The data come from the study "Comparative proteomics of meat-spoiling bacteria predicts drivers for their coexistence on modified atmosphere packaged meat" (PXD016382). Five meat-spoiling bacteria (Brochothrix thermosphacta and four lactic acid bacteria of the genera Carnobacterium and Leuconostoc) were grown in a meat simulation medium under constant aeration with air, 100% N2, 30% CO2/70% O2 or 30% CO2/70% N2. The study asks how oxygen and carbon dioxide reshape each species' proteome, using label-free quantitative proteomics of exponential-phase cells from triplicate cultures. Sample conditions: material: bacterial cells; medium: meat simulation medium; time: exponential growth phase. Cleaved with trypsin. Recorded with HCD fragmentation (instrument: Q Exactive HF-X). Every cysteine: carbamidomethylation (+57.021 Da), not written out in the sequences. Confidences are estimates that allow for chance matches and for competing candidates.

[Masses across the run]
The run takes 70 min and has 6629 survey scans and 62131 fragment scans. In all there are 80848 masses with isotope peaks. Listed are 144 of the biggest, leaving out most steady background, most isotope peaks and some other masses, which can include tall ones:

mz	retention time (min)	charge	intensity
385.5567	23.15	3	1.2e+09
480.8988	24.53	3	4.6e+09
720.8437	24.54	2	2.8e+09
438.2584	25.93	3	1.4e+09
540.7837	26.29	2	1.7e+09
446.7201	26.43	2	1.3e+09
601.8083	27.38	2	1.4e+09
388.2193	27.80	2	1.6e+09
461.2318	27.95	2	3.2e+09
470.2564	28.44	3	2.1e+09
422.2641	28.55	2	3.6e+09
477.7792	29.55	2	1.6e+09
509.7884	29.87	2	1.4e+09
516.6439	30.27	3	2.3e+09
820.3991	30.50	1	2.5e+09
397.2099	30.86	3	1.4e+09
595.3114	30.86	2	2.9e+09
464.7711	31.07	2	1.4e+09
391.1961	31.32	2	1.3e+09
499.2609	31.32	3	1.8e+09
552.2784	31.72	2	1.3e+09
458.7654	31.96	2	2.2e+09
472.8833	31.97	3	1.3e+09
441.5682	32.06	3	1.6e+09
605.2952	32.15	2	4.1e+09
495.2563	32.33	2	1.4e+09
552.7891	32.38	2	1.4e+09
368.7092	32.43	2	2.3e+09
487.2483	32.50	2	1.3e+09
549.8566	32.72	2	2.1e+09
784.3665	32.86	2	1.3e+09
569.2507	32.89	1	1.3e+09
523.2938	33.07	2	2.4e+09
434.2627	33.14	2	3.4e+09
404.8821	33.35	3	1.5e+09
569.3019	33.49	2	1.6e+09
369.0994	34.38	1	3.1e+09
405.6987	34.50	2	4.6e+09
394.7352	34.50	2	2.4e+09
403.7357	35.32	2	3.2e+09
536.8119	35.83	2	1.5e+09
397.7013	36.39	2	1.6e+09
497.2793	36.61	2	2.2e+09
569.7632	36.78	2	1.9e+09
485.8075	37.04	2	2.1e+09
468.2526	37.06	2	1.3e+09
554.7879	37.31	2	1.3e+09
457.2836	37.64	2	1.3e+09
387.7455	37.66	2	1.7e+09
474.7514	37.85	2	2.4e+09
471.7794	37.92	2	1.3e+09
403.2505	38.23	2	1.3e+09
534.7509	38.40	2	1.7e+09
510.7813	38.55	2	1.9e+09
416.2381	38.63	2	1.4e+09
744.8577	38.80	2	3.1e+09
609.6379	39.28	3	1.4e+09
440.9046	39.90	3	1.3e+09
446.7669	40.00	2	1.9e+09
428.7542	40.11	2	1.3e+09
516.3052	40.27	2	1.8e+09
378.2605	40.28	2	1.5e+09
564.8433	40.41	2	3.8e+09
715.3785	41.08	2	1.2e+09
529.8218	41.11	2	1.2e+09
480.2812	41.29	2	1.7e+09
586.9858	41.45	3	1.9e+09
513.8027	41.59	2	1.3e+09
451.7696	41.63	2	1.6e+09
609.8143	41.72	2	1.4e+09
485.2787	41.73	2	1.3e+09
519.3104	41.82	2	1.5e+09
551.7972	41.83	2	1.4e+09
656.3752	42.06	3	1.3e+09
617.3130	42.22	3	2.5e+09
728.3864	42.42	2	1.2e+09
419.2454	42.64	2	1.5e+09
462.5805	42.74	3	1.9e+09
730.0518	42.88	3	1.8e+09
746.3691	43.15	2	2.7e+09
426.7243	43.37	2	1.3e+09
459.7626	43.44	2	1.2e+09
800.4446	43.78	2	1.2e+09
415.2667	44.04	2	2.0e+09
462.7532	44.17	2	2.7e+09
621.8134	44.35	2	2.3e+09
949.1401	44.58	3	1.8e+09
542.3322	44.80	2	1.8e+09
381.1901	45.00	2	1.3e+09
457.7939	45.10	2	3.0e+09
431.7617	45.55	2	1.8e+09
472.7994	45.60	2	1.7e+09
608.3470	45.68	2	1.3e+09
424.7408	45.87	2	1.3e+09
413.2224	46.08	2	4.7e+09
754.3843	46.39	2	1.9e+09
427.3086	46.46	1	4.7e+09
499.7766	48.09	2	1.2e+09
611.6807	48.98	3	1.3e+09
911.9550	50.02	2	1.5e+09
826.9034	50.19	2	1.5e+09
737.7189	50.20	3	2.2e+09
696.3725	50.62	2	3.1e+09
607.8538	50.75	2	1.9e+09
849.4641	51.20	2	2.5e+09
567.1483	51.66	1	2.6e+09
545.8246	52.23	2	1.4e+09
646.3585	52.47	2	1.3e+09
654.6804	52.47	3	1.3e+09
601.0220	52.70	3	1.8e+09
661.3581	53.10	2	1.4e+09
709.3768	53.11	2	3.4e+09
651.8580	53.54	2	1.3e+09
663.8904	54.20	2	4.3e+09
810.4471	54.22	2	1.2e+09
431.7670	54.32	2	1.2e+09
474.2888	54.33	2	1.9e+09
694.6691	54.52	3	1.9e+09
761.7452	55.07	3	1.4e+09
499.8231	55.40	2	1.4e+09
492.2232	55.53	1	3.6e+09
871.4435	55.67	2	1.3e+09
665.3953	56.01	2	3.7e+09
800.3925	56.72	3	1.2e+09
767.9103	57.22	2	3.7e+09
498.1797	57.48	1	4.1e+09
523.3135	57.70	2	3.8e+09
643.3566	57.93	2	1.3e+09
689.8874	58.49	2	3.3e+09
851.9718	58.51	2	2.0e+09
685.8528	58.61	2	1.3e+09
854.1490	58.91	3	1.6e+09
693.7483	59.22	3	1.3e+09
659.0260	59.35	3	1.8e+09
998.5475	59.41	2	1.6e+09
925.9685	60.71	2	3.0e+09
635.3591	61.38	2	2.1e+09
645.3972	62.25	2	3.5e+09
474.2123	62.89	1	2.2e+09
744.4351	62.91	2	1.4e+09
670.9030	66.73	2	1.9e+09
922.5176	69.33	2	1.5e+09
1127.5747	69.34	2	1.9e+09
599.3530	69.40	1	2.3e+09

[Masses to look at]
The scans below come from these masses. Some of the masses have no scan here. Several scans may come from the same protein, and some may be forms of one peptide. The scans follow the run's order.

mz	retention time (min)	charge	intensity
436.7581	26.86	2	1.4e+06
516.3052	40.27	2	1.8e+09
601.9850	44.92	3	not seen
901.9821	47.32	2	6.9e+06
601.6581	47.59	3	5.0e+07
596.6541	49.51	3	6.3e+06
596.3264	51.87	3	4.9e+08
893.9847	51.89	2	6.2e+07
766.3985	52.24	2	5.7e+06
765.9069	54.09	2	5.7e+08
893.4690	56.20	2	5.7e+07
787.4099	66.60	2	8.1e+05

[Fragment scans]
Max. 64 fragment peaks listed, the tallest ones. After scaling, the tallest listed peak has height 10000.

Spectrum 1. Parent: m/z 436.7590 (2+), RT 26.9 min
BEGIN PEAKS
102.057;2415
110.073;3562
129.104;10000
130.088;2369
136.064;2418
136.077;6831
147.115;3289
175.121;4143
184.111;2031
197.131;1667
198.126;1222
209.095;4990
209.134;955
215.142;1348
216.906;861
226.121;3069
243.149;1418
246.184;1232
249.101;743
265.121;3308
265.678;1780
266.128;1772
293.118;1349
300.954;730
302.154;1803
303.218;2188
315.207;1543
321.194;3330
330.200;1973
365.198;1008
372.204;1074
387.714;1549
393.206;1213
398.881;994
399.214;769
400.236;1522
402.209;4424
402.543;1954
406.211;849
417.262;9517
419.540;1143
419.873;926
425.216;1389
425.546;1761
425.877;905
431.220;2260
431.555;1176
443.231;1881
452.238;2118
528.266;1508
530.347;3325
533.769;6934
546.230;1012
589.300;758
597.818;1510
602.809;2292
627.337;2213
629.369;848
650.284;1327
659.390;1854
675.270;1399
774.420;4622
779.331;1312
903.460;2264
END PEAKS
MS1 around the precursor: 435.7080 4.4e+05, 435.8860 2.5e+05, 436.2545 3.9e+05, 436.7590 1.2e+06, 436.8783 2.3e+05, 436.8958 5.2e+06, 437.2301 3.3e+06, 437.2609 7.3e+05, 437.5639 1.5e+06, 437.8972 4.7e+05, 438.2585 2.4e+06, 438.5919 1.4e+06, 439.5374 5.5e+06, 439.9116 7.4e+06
Match: HQVYVVK [98%]
Labelled peaks: 147.115 y1, 246.184 y2, 266.128 b2, 365.198 b3, 528.266 b4, 627.337 b5, 129.104 y1-H2O, 130.088 y1-NH3, 249.101 b2-NH3, 110.073 H immonium, 136.077 Y immonium

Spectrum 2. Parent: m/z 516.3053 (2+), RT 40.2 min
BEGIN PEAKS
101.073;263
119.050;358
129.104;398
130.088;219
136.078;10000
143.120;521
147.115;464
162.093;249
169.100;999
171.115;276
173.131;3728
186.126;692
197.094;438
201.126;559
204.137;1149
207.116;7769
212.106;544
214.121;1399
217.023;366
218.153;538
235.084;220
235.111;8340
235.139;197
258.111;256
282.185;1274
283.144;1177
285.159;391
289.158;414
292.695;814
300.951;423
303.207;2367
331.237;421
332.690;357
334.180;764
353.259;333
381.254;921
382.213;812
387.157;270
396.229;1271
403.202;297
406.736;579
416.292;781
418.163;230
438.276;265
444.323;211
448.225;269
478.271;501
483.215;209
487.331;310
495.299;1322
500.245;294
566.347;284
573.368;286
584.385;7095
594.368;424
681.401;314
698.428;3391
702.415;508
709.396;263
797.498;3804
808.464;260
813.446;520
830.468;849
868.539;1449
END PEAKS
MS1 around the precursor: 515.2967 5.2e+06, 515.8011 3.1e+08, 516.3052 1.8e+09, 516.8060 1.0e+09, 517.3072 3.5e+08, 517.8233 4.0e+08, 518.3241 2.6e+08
Match: YAVNPAIVGK [99%]
Labelled peaks: 147.115 y1, 204.137 y2, 303.207 y3, 416.292 y4, 487.331 y5, 584.385 y6, 292.695 y6^2, 698.428 y7, 797.498 y8, 868.539 y9, 235.111 b2, 334.180 b3, 448.225 b4, 129.104 y1-H2O, 130.088 y1-NH3, 186.126 y2-H2O, 681.401 y7-NH3, 207.116 a2, 143.120 int(AV-CO), 169.100 int(PA), 171.115 int(AV), 212.106 int(NP), 214.121 int(VN), 282.185 int(PAI), 283.144 int(NPA), 285.159 int(AVN), 381.254 int(PAIV), 382.213 int(AVNP), 396.229 int(NPAI), 438.276 int(PAIVG), 136.078 Y immonium

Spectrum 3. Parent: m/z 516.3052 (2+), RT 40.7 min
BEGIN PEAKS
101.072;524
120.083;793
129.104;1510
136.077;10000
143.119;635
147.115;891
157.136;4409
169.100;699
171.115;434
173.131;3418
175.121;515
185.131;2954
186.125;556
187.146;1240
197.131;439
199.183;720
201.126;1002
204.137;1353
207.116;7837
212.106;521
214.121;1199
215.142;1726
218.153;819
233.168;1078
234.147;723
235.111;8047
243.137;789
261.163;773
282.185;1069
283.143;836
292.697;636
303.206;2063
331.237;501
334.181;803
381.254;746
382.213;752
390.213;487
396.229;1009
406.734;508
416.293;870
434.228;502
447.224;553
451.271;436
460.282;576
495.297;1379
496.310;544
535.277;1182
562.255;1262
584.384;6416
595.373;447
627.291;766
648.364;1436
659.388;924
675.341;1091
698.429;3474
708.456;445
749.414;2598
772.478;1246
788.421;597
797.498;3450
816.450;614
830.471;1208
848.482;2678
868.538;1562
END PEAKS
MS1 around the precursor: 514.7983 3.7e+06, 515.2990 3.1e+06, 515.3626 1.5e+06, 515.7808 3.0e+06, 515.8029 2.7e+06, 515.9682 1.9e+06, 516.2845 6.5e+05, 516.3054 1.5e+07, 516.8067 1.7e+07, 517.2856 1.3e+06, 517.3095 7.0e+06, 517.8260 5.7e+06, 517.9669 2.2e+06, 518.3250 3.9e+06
The same precursor as scan 2 and at about the same time. The peaks in common include scan 2's y2, y3, y4, y6, y6^2, y7, y8 and y9.
Match: YAVNPAIVGK [99%]
Labelled peaks: 147.115 y1, 204.137 y2, 303.206 y3, 416.293 y4, 584.384 y6, 292.697 y6^2, 698.429 y7, 797.498 y8, 868.538 y9, 235.111 b2, 334.181 b3, 129.104 y1-H2O, 186.125 y2-H2O, 207.116 a2, 143.119 int(AV-CO), 157.136 int(AI-CO), 169.100 int(PA), 171.115 int(AV), 185.131 int(AI), 212.106 int(NP), 214.121 int(VN), 282.185 int(PAI), 283.143 int(NPA), 381.254 int(PAIV), 382.213 int(AVNP), 396.229 int(NPAI), 136.077 Y immonium

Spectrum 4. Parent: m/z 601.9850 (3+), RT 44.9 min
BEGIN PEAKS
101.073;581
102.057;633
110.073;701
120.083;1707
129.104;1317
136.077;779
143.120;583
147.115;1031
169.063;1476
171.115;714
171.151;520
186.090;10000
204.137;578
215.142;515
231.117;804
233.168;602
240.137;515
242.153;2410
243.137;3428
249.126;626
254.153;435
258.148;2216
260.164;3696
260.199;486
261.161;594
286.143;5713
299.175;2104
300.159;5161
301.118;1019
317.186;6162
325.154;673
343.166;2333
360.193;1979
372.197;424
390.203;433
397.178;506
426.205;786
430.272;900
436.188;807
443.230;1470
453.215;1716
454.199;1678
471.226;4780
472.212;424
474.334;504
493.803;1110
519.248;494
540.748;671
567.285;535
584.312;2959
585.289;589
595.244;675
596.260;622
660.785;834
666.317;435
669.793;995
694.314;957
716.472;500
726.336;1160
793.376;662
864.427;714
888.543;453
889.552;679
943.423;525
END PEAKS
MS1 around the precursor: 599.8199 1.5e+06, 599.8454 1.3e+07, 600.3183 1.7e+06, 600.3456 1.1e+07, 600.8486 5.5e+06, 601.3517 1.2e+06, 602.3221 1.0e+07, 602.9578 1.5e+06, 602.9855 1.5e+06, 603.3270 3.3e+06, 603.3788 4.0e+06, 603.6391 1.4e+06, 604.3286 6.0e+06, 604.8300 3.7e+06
Match: QKEIAQLEAVVM[+15.9949]N[+0.9840]EGK [60%]
Labelled peaks: 147.115 y1, 204.137 y2, 595.244 y5, 694.314 y6, 793.376 y7, 864.427 y8, 129.104 y1-H2O, 240.137 b2-NH3, 101.073 a1, 102.057 E immonium

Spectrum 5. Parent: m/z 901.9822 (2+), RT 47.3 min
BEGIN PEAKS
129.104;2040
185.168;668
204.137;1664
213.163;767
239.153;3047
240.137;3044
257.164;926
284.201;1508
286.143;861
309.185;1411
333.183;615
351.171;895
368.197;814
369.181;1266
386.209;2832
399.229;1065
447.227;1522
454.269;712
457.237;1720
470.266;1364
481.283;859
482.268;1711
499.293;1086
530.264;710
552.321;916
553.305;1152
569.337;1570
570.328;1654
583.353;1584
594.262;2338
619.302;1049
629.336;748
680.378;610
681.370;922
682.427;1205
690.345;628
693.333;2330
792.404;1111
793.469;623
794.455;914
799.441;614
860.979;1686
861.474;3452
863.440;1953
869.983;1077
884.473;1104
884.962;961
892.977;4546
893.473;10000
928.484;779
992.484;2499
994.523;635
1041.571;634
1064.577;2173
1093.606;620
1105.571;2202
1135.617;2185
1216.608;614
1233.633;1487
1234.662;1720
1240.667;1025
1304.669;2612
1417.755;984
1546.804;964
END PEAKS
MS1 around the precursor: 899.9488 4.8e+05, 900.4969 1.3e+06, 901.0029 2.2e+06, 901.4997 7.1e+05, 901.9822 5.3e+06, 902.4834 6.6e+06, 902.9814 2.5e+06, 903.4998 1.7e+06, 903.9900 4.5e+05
Match: QKEIAQLEAVVM[+15.9949]NEGK [99%]
Labelled peaks: 204.137 y2, 333.183 y3, 447.227 y4, 594.262 y5, 693.333 y6, 792.404 y7, 863.440 y8, 992.484 y9, 1105.571 y10, 1233.633 y11, 1304.669 y12, 1417.755 y13, 1546.804 y14, 257.164 b2, 386.209 b3, 499.293 b4, 570.328 b5, 129.104 y1-H2O, 530.264 y5-CH4SO, 629.336 y6-CH4SO, 799.441 y8-CH4SO, 928.484 y9-CH4SO, 1041.571 y10-CH4SO, 1216.608 y11-NH3, 1240.667 y12-CH4SO, 239.153 b2-H2O, 240.137 b2-NH3, 368.197 b3-H2O, 369.181 b3-NH3, 481.283 b4-H2O, 482.268 b4-NH3, 552.321 b5-H2O, 553.305 b5-NH3, 680.378 b6-H2O, 681.370 b6-NH3, 793.469 b7-H2O, 794.455 b7-NH3, 1093.606 b10-NH3, 869.983 p-CH4SO^2, 892.977 p-H2O^2, 893.473 p-NH3^2, 399.229 int(EAVV)

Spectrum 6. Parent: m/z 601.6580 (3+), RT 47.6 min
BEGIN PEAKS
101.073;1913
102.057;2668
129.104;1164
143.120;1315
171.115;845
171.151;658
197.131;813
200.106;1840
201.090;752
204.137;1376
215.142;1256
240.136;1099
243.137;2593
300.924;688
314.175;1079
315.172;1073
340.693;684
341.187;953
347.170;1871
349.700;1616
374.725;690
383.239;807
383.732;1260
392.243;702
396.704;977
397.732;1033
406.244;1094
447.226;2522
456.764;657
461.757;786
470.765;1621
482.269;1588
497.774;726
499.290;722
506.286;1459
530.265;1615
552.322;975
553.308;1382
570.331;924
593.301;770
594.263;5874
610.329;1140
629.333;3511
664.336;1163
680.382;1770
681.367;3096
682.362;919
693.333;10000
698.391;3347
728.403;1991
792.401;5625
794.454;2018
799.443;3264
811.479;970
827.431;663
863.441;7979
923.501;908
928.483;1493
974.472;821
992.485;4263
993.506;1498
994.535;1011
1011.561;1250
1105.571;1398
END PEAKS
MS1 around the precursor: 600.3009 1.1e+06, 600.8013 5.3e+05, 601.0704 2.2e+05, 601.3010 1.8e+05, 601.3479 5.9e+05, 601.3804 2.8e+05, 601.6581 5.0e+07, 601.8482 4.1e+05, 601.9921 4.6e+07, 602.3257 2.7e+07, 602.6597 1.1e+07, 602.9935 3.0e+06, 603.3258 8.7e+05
The same neutral mass as scan 5, in a different charge state and at about the same time. The peaks in common include that scan's y2, y4, y5, y6, y7, y8, y9 and y10.
Match: QKEIAQLEAVVM[+15.9949]NEGK [99%]
Labelled peaks: 204.137 y2, 447.226 y4, 594.263 y5, 693.333 y6, 347.170 y6^2, 792.401 y7, 396.704 y7^2, 863.441 y8, 992.485 y9, 1105.571 y10, 499.290 b4, 570.331 b5, 698.391 b6, 349.700 b6^2, 811.479 b7, 406.244 b7^2, 470.765 b8^2, 1011.561 b9, 506.286 b9^2, 129.104 y1-H2O, 315.172 y3-H2O, 530.265 y5-CH4SO, 629.333 y6-CH4SO, 728.403 y7-CH4SO, 799.443 y8-CH4SO, 928.483 y9-CH4SO, 974.472 y9-H2O, 240.136 b2-NH3, 482.269 b4-NH3, 552.322 b5-H2O, 553.308 b5-NH3, 680.382 b6-H2O, 681.367 b6-NH3, 340.693 b6-H2O^2, 341.187 b6-NH3^2, 794.454 b7-NH3, 397.732 b7-NH3^2, 923.501 b8-NH3, 461.757 b8-H2O^2, 994.535 b9-NH3, 497.774 b9-NH3^2, 101.073 a1, 143.120 int(AV-CO), 171.115 int(AV), 200.106 int(AQ), 201.090 int(EA), 215.142 int(EI-CO), 243.137 int(EI), 314.175 int(EIA), 102.057 E immonium

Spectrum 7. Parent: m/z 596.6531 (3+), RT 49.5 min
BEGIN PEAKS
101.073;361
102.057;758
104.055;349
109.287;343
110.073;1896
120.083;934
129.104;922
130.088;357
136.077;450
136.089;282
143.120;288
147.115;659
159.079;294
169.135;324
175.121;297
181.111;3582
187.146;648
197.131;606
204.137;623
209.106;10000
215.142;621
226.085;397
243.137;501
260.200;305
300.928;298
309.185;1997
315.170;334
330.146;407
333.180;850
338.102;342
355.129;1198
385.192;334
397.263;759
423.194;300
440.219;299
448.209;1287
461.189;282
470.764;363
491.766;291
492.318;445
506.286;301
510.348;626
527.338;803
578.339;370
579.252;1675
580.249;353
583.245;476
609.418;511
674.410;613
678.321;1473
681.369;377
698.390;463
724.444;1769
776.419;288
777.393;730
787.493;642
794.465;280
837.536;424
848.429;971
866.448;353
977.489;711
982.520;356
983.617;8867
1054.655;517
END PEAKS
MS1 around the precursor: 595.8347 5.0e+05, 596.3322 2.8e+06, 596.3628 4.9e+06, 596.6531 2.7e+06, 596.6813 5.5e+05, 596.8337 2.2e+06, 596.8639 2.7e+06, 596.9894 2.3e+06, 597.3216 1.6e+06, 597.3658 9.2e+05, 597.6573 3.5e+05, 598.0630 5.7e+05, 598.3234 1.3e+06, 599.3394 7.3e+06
Against scan 5, this peptide measures about 15.01 Da lighter. Shared peaks include that scan's y2 and y3. Shifted by that mass: that scan's y5 to 579.252, y6 to 678.321, y7 to 777.393, y8 to 848.429.
Match: QKEIAQLEAVVMN[+0.9840]EGK [99%]
Labelled peaks: 147.115 y1, 204.137 y2, 333.180 y3, 448.209 y4, 579.252 y5, 678.321 y6, 777.393 y7, 848.429 y8, 698.390 b6, 470.764 b8^2, 506.286 b9^2, 129.104 y1-H2O, 130.088 y1-NH3, 315.170 y3-H2O, 120.083 b2-H2O^2, 681.369 b6-NH3, 101.073 a1, 102.057 E immonium, 104.055 M immonium

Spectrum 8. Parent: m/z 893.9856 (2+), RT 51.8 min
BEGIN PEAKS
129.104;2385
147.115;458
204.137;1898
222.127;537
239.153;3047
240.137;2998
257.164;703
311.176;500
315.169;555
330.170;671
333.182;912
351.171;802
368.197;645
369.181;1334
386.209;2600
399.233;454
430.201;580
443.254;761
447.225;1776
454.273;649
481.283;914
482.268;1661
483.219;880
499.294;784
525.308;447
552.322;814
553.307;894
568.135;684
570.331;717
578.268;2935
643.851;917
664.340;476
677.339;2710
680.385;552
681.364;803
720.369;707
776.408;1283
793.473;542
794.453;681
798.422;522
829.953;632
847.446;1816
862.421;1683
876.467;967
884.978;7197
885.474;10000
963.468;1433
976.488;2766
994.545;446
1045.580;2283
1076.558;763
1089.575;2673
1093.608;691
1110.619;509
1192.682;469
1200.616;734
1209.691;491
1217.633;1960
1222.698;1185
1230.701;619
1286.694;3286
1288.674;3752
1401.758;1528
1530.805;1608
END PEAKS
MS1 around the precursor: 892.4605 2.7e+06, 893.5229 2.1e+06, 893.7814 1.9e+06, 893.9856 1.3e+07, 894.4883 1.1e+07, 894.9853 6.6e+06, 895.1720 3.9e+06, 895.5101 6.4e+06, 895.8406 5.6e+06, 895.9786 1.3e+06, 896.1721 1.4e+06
Compared with scan 7, the neutral mass is about 0.98 Da lighter. The peaks in common include that scan's y1, y2 and y3. Shifted by that mass: scan 7's y4 to 447.225, y5 to 578.268, y6 to 677.339, y7 to 776.408, y8 to 847.446.
Match: QKEIAQLEAVVMNEGK [99%]
Labelled peaks: 147.115 y1, 204.137 y2, 333.182 y3, 447.225 y4, 578.268 y5, 677.339 y6, 776.408 y7, 847.446 y8, 976.488 y9, 1089.575 y10, 1217.633 y11, 1288.674 y12, 1401.758 y13, 1530.805 y14, 829.953 y15^2, 257.164 b2, 386.209 b3, 499.294 b4, 570.331 b5, 1209.691 b11, 129.104 y1-H2O, 315.169 y3-H2O, 430.201 y4-NH3, 1200.616 y11-NH3, 239.153 b2-H2O, 240.137 b2-NH3, 368.197 b3-H2O, 369.181 b3-NH3, 481.283 b4-H2O, 482.268 b4-NH3, 552.322 b5-H2O, 553.307 b5-NH3, 680.385 b6-H2O, 681.364 b6-NH3, 793.473 b7-H2O, 794.453 b7-NH3, 1093.608 b10-NH3, 1192.682 b11-NH3, 884.978 p-H2O^2, 885.474 p-NH3^2
Looks chimeric with: GADGSLPLLTPM[+15.9949]SEVAGR [z=2] - 862.421 y8, 963.468 y9, 1076.558 y10, 1286.694 y12

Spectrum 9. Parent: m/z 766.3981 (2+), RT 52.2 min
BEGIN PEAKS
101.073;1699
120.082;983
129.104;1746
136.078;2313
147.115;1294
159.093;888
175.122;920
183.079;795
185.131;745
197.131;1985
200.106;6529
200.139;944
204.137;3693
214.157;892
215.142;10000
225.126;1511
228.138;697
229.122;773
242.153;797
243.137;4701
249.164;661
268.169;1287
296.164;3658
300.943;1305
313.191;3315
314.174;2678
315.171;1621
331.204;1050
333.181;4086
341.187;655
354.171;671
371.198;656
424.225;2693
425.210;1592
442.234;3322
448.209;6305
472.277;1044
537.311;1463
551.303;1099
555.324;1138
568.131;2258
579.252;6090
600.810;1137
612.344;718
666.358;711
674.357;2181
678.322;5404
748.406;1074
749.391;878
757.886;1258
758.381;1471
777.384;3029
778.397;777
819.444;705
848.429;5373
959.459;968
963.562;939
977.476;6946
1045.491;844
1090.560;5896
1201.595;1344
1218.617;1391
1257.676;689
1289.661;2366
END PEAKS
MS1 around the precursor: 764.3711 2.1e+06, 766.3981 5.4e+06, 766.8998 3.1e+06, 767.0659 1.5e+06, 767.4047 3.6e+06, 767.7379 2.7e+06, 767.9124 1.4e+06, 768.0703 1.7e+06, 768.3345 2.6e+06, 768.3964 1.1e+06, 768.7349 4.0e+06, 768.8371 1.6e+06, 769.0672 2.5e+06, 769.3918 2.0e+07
Compared with scan 7, this peptide measures about 256.16 Da lighter. Recurring here: that scan's y1, y2, y3, y4, y5, y6, y7 and y8. Shifted by that mass: that scan's b6 to 442.234 (b4 here).
Match: EIAQLEAVVMN[+0.9840]EGK [99%]
Labelled peaks: 147.115 y1, 204.137 y2, 333.181 y3, 448.209 y4, 579.252 y5, 678.322 y6, 777.384 y7, 848.429 y8, 977.476 y9, 1090.560 y10, 1218.617 y11, 1289.661 y12, 243.137 b2, 314.174 b3, 442.234 b4, 555.324 b5, 129.104 y1-H2O, 315.171 y3-H2O, 959.459 y9-H2O, 1201.595 y11-NH3, 600.810 y11-H2O^2, 225.126 b2-H2O, 296.164 b3-H2O, 424.225 b4-H2O, 425.210 b4-NH3, 537.311 b5-H2O, 666.358 b6-H2O, 215.142 a2, 757.886 p-NH3^2, 185.131 int(IA), 200.106 int(AQ), 214.157 int(QL-CO), 242.153 int(QL), 313.191 int(IAQ), 371.198 int(QLE), 101.073 Q immonium

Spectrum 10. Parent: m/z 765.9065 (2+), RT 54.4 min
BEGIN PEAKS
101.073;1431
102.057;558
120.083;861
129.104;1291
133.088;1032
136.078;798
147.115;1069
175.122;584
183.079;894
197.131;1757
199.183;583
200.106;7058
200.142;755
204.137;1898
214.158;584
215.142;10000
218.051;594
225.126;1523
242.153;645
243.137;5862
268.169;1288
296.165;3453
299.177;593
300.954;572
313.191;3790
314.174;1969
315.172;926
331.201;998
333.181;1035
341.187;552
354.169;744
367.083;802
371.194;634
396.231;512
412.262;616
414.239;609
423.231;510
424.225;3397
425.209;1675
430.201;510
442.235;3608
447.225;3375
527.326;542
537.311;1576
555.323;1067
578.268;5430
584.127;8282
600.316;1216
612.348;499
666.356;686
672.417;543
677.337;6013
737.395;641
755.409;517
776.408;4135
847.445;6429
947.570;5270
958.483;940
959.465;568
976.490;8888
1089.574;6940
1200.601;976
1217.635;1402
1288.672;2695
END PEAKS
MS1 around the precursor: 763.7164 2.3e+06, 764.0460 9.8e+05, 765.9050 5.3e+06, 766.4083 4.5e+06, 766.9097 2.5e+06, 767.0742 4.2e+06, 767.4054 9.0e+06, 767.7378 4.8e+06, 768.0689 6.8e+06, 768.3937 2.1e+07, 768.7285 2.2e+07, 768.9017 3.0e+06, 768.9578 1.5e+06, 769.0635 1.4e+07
Compared with scan 9, the neutral mass is about 0.98 Da lighter. The peaks in common include scan 9's b2, b3, b4, b5, y1, y2 and y3. Moved by the same mass: that scan's y4 to 447.225, y5 to 578.268, y6 to 677.337, y7 to 776.408, y8 to 847.445.
Match: EIAQLEAVVMNEGK [99%]
Labelled peaks: 147.115 y1, 204.137 y2, 333.181 y3, 447.225 y4, 578.268 y5, 677.337 y6, 776.408 y7, 847.445 y8, 424.225 y8^2, 976.490 y9, 1089.574 y10, 1217.635 y11, 1288.672 y12, 243.137 b2, 314.174 b3, 442.235 b4, 555.323 b5, 755.409 b7, 129.104 y1-H2O, 315.172 y3-H2O, 430.201 y4-NH3, 958.483 y9-H2O, 959.465 y9-NH3, 1200.601 y11-NH3, 600.316 y11-H2O^2, 225.126 b2-H2O, 296.165 b3-H2O, 425.209 b4-NH3, 537.311 b5-H2O, 666.356 b6-H2O, 737.395 b7-H2O, 102.057 a1, 215.142 a2, 414.239 a4, 527.326 a5, 200.106 int(AQ), 214.158 int(QL-CO), 242.153 int(QL), 313.191 int(IAQ), 371.194 int(QLE), 101.073 Q immonium

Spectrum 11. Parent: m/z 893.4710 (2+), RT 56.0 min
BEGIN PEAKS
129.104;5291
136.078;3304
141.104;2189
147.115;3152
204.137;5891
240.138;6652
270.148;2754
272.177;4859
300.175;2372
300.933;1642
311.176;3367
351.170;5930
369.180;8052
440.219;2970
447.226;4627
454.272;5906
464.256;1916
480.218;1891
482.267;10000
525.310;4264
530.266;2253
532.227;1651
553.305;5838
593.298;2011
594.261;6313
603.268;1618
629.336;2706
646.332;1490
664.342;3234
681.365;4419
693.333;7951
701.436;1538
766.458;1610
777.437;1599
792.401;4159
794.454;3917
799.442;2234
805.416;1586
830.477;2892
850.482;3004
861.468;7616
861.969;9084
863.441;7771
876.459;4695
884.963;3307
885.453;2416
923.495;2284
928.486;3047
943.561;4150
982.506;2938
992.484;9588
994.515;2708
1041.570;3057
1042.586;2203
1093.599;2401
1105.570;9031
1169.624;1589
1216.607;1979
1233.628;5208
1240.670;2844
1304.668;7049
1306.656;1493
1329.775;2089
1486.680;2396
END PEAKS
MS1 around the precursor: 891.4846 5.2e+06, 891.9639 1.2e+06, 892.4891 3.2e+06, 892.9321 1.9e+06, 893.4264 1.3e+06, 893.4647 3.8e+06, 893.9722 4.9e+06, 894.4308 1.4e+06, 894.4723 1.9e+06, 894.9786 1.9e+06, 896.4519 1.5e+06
Relative to scan 5, the neutral mass is about 17.02 Da lighter. Shared peaks include that scan's y5, y6, y7, y8, y9, y10, y11 and y12. Shifted by that mass: that scan's b2 to 240.138, b3 to 369.180, b4 to 482.267, b5 to 553.305.
Match: [-17.0265]-QKEIAQLEAVVM[+15.9949]NEGK [99%]
Labelled peaks: 147.115 y1, 204.137 y2, 447.226 y4, 594.261 y5, 693.333 y6, 792.401 y7, 863.441 y8, 992.484 y9, 1105.570 y10, 1233.628 y11, 1304.668 y12, 240.138 b2, 369.180 b3, 482.267 b4, 553.305 b5, 681.365 b6, 794.454 b7, 923.495 b8, 1093.599 b10, 129.104 y1-H2O, 530.266 y5-CH4SO, 629.336 y6-CH4SO, 799.442 y8-CH4SO, 928.486 y9-CH4SO, 1041.570 y10-CH4SO, 1169.624 y11-CH4SO, 1216.607 y11-NH3, 1240.670 y12-CH4SO, 351.170 b3-H2O, 464.256 b4-H2O, 664.342 b6-NH3, 454.272 a4, 525.310 a5, 766.458 a7, 861.468 p-CH4SO^2, 861.969 p-CH4SO^2+i

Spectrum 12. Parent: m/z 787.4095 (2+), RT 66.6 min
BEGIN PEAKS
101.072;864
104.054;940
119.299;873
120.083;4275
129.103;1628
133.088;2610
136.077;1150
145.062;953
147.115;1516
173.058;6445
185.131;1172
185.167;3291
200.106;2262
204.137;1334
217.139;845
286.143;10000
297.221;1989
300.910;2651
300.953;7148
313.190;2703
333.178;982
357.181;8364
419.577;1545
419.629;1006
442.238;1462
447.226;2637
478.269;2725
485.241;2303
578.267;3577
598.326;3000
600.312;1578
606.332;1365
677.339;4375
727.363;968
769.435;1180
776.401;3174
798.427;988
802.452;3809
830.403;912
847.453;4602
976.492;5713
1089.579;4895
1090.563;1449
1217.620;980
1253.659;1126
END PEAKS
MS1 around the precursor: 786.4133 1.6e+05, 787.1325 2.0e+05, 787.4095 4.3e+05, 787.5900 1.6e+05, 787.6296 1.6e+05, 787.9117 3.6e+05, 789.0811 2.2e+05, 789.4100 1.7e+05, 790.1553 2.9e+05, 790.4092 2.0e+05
Relative to scan 10, this peptide measures about 43.01 Da heavier. The peaks in common include that scan's y4, y5, y6, y7, y8, y9, y10 and y11. Shifted by that mass: that scan's b2 to 286.143, b3 to 357.181, b4 to 485.241, b5 to 598.326.
Match: [+43.0058]-EIAQLEAVVMNEGK [90%]
Labelled peaks: 147.115 y1, 204.137 y2, 333.178 y3, 447.226 y4, 578.267 y5, 677.339 y6, 776.401 y7, 847.453 y8, 976.492 y9, 1089.579 y10, 1217.620 y11, 173.058 b1, 286.143 b2, 357.181 b3, 485.241 b4, 598.326 b5, 727.363 b6, 129.103 y1-H2O, 600.312 y11-H2O^2, 145.062 a1, 185.131 int(IA), 200.106 int(AQ), 313.190 int(IAQ), 442.238 int(AQLE), 101.072 Q immonium, 104.054 M immonium

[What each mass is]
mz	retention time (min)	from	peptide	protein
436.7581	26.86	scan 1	HQVYVVK	adhE
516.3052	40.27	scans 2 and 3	YAVNPAIVGK	adhE
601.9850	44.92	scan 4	QKEIAQLEAVVM[+15.9949]N[+0.9840]EGK (uncertain)	adhE, if the peptide is right
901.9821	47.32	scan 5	QKEIAQLEAVVM[+15.9949]NEGK	adhE
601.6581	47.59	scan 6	QKEIAQLEAVVM[+15.9949]NEGK	adhE
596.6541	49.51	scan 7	QKEIAQLEAVVMN[+0.9840]EGK	adhE
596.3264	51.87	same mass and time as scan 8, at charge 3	QKEIAQLEAVVMNEGK	adhE
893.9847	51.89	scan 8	QKEIAQLEAVVMNEGK	adhE
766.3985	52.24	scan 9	EIAQLEAVVMN[+0.9840]EGK	adhE
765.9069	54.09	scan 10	EIAQLEAVVMNEGK	adhE
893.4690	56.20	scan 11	[-17.0265]-QKEIAQLEAVVM[+15.9949]NEGK	adhE
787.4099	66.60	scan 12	[+43.0058]-EIAQLEAVVMNEGK	adhE

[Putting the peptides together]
- Scans 1, 2, 3, 5, 6, 7, 8, 9, 10, 11 and 12: 4 peptides of Aldehyde-alcohol dehydrogenase (adhE, A0AAW9JXB7). These scans cover residues 282-314 of its 869 residues. Scan 4 may belong here too.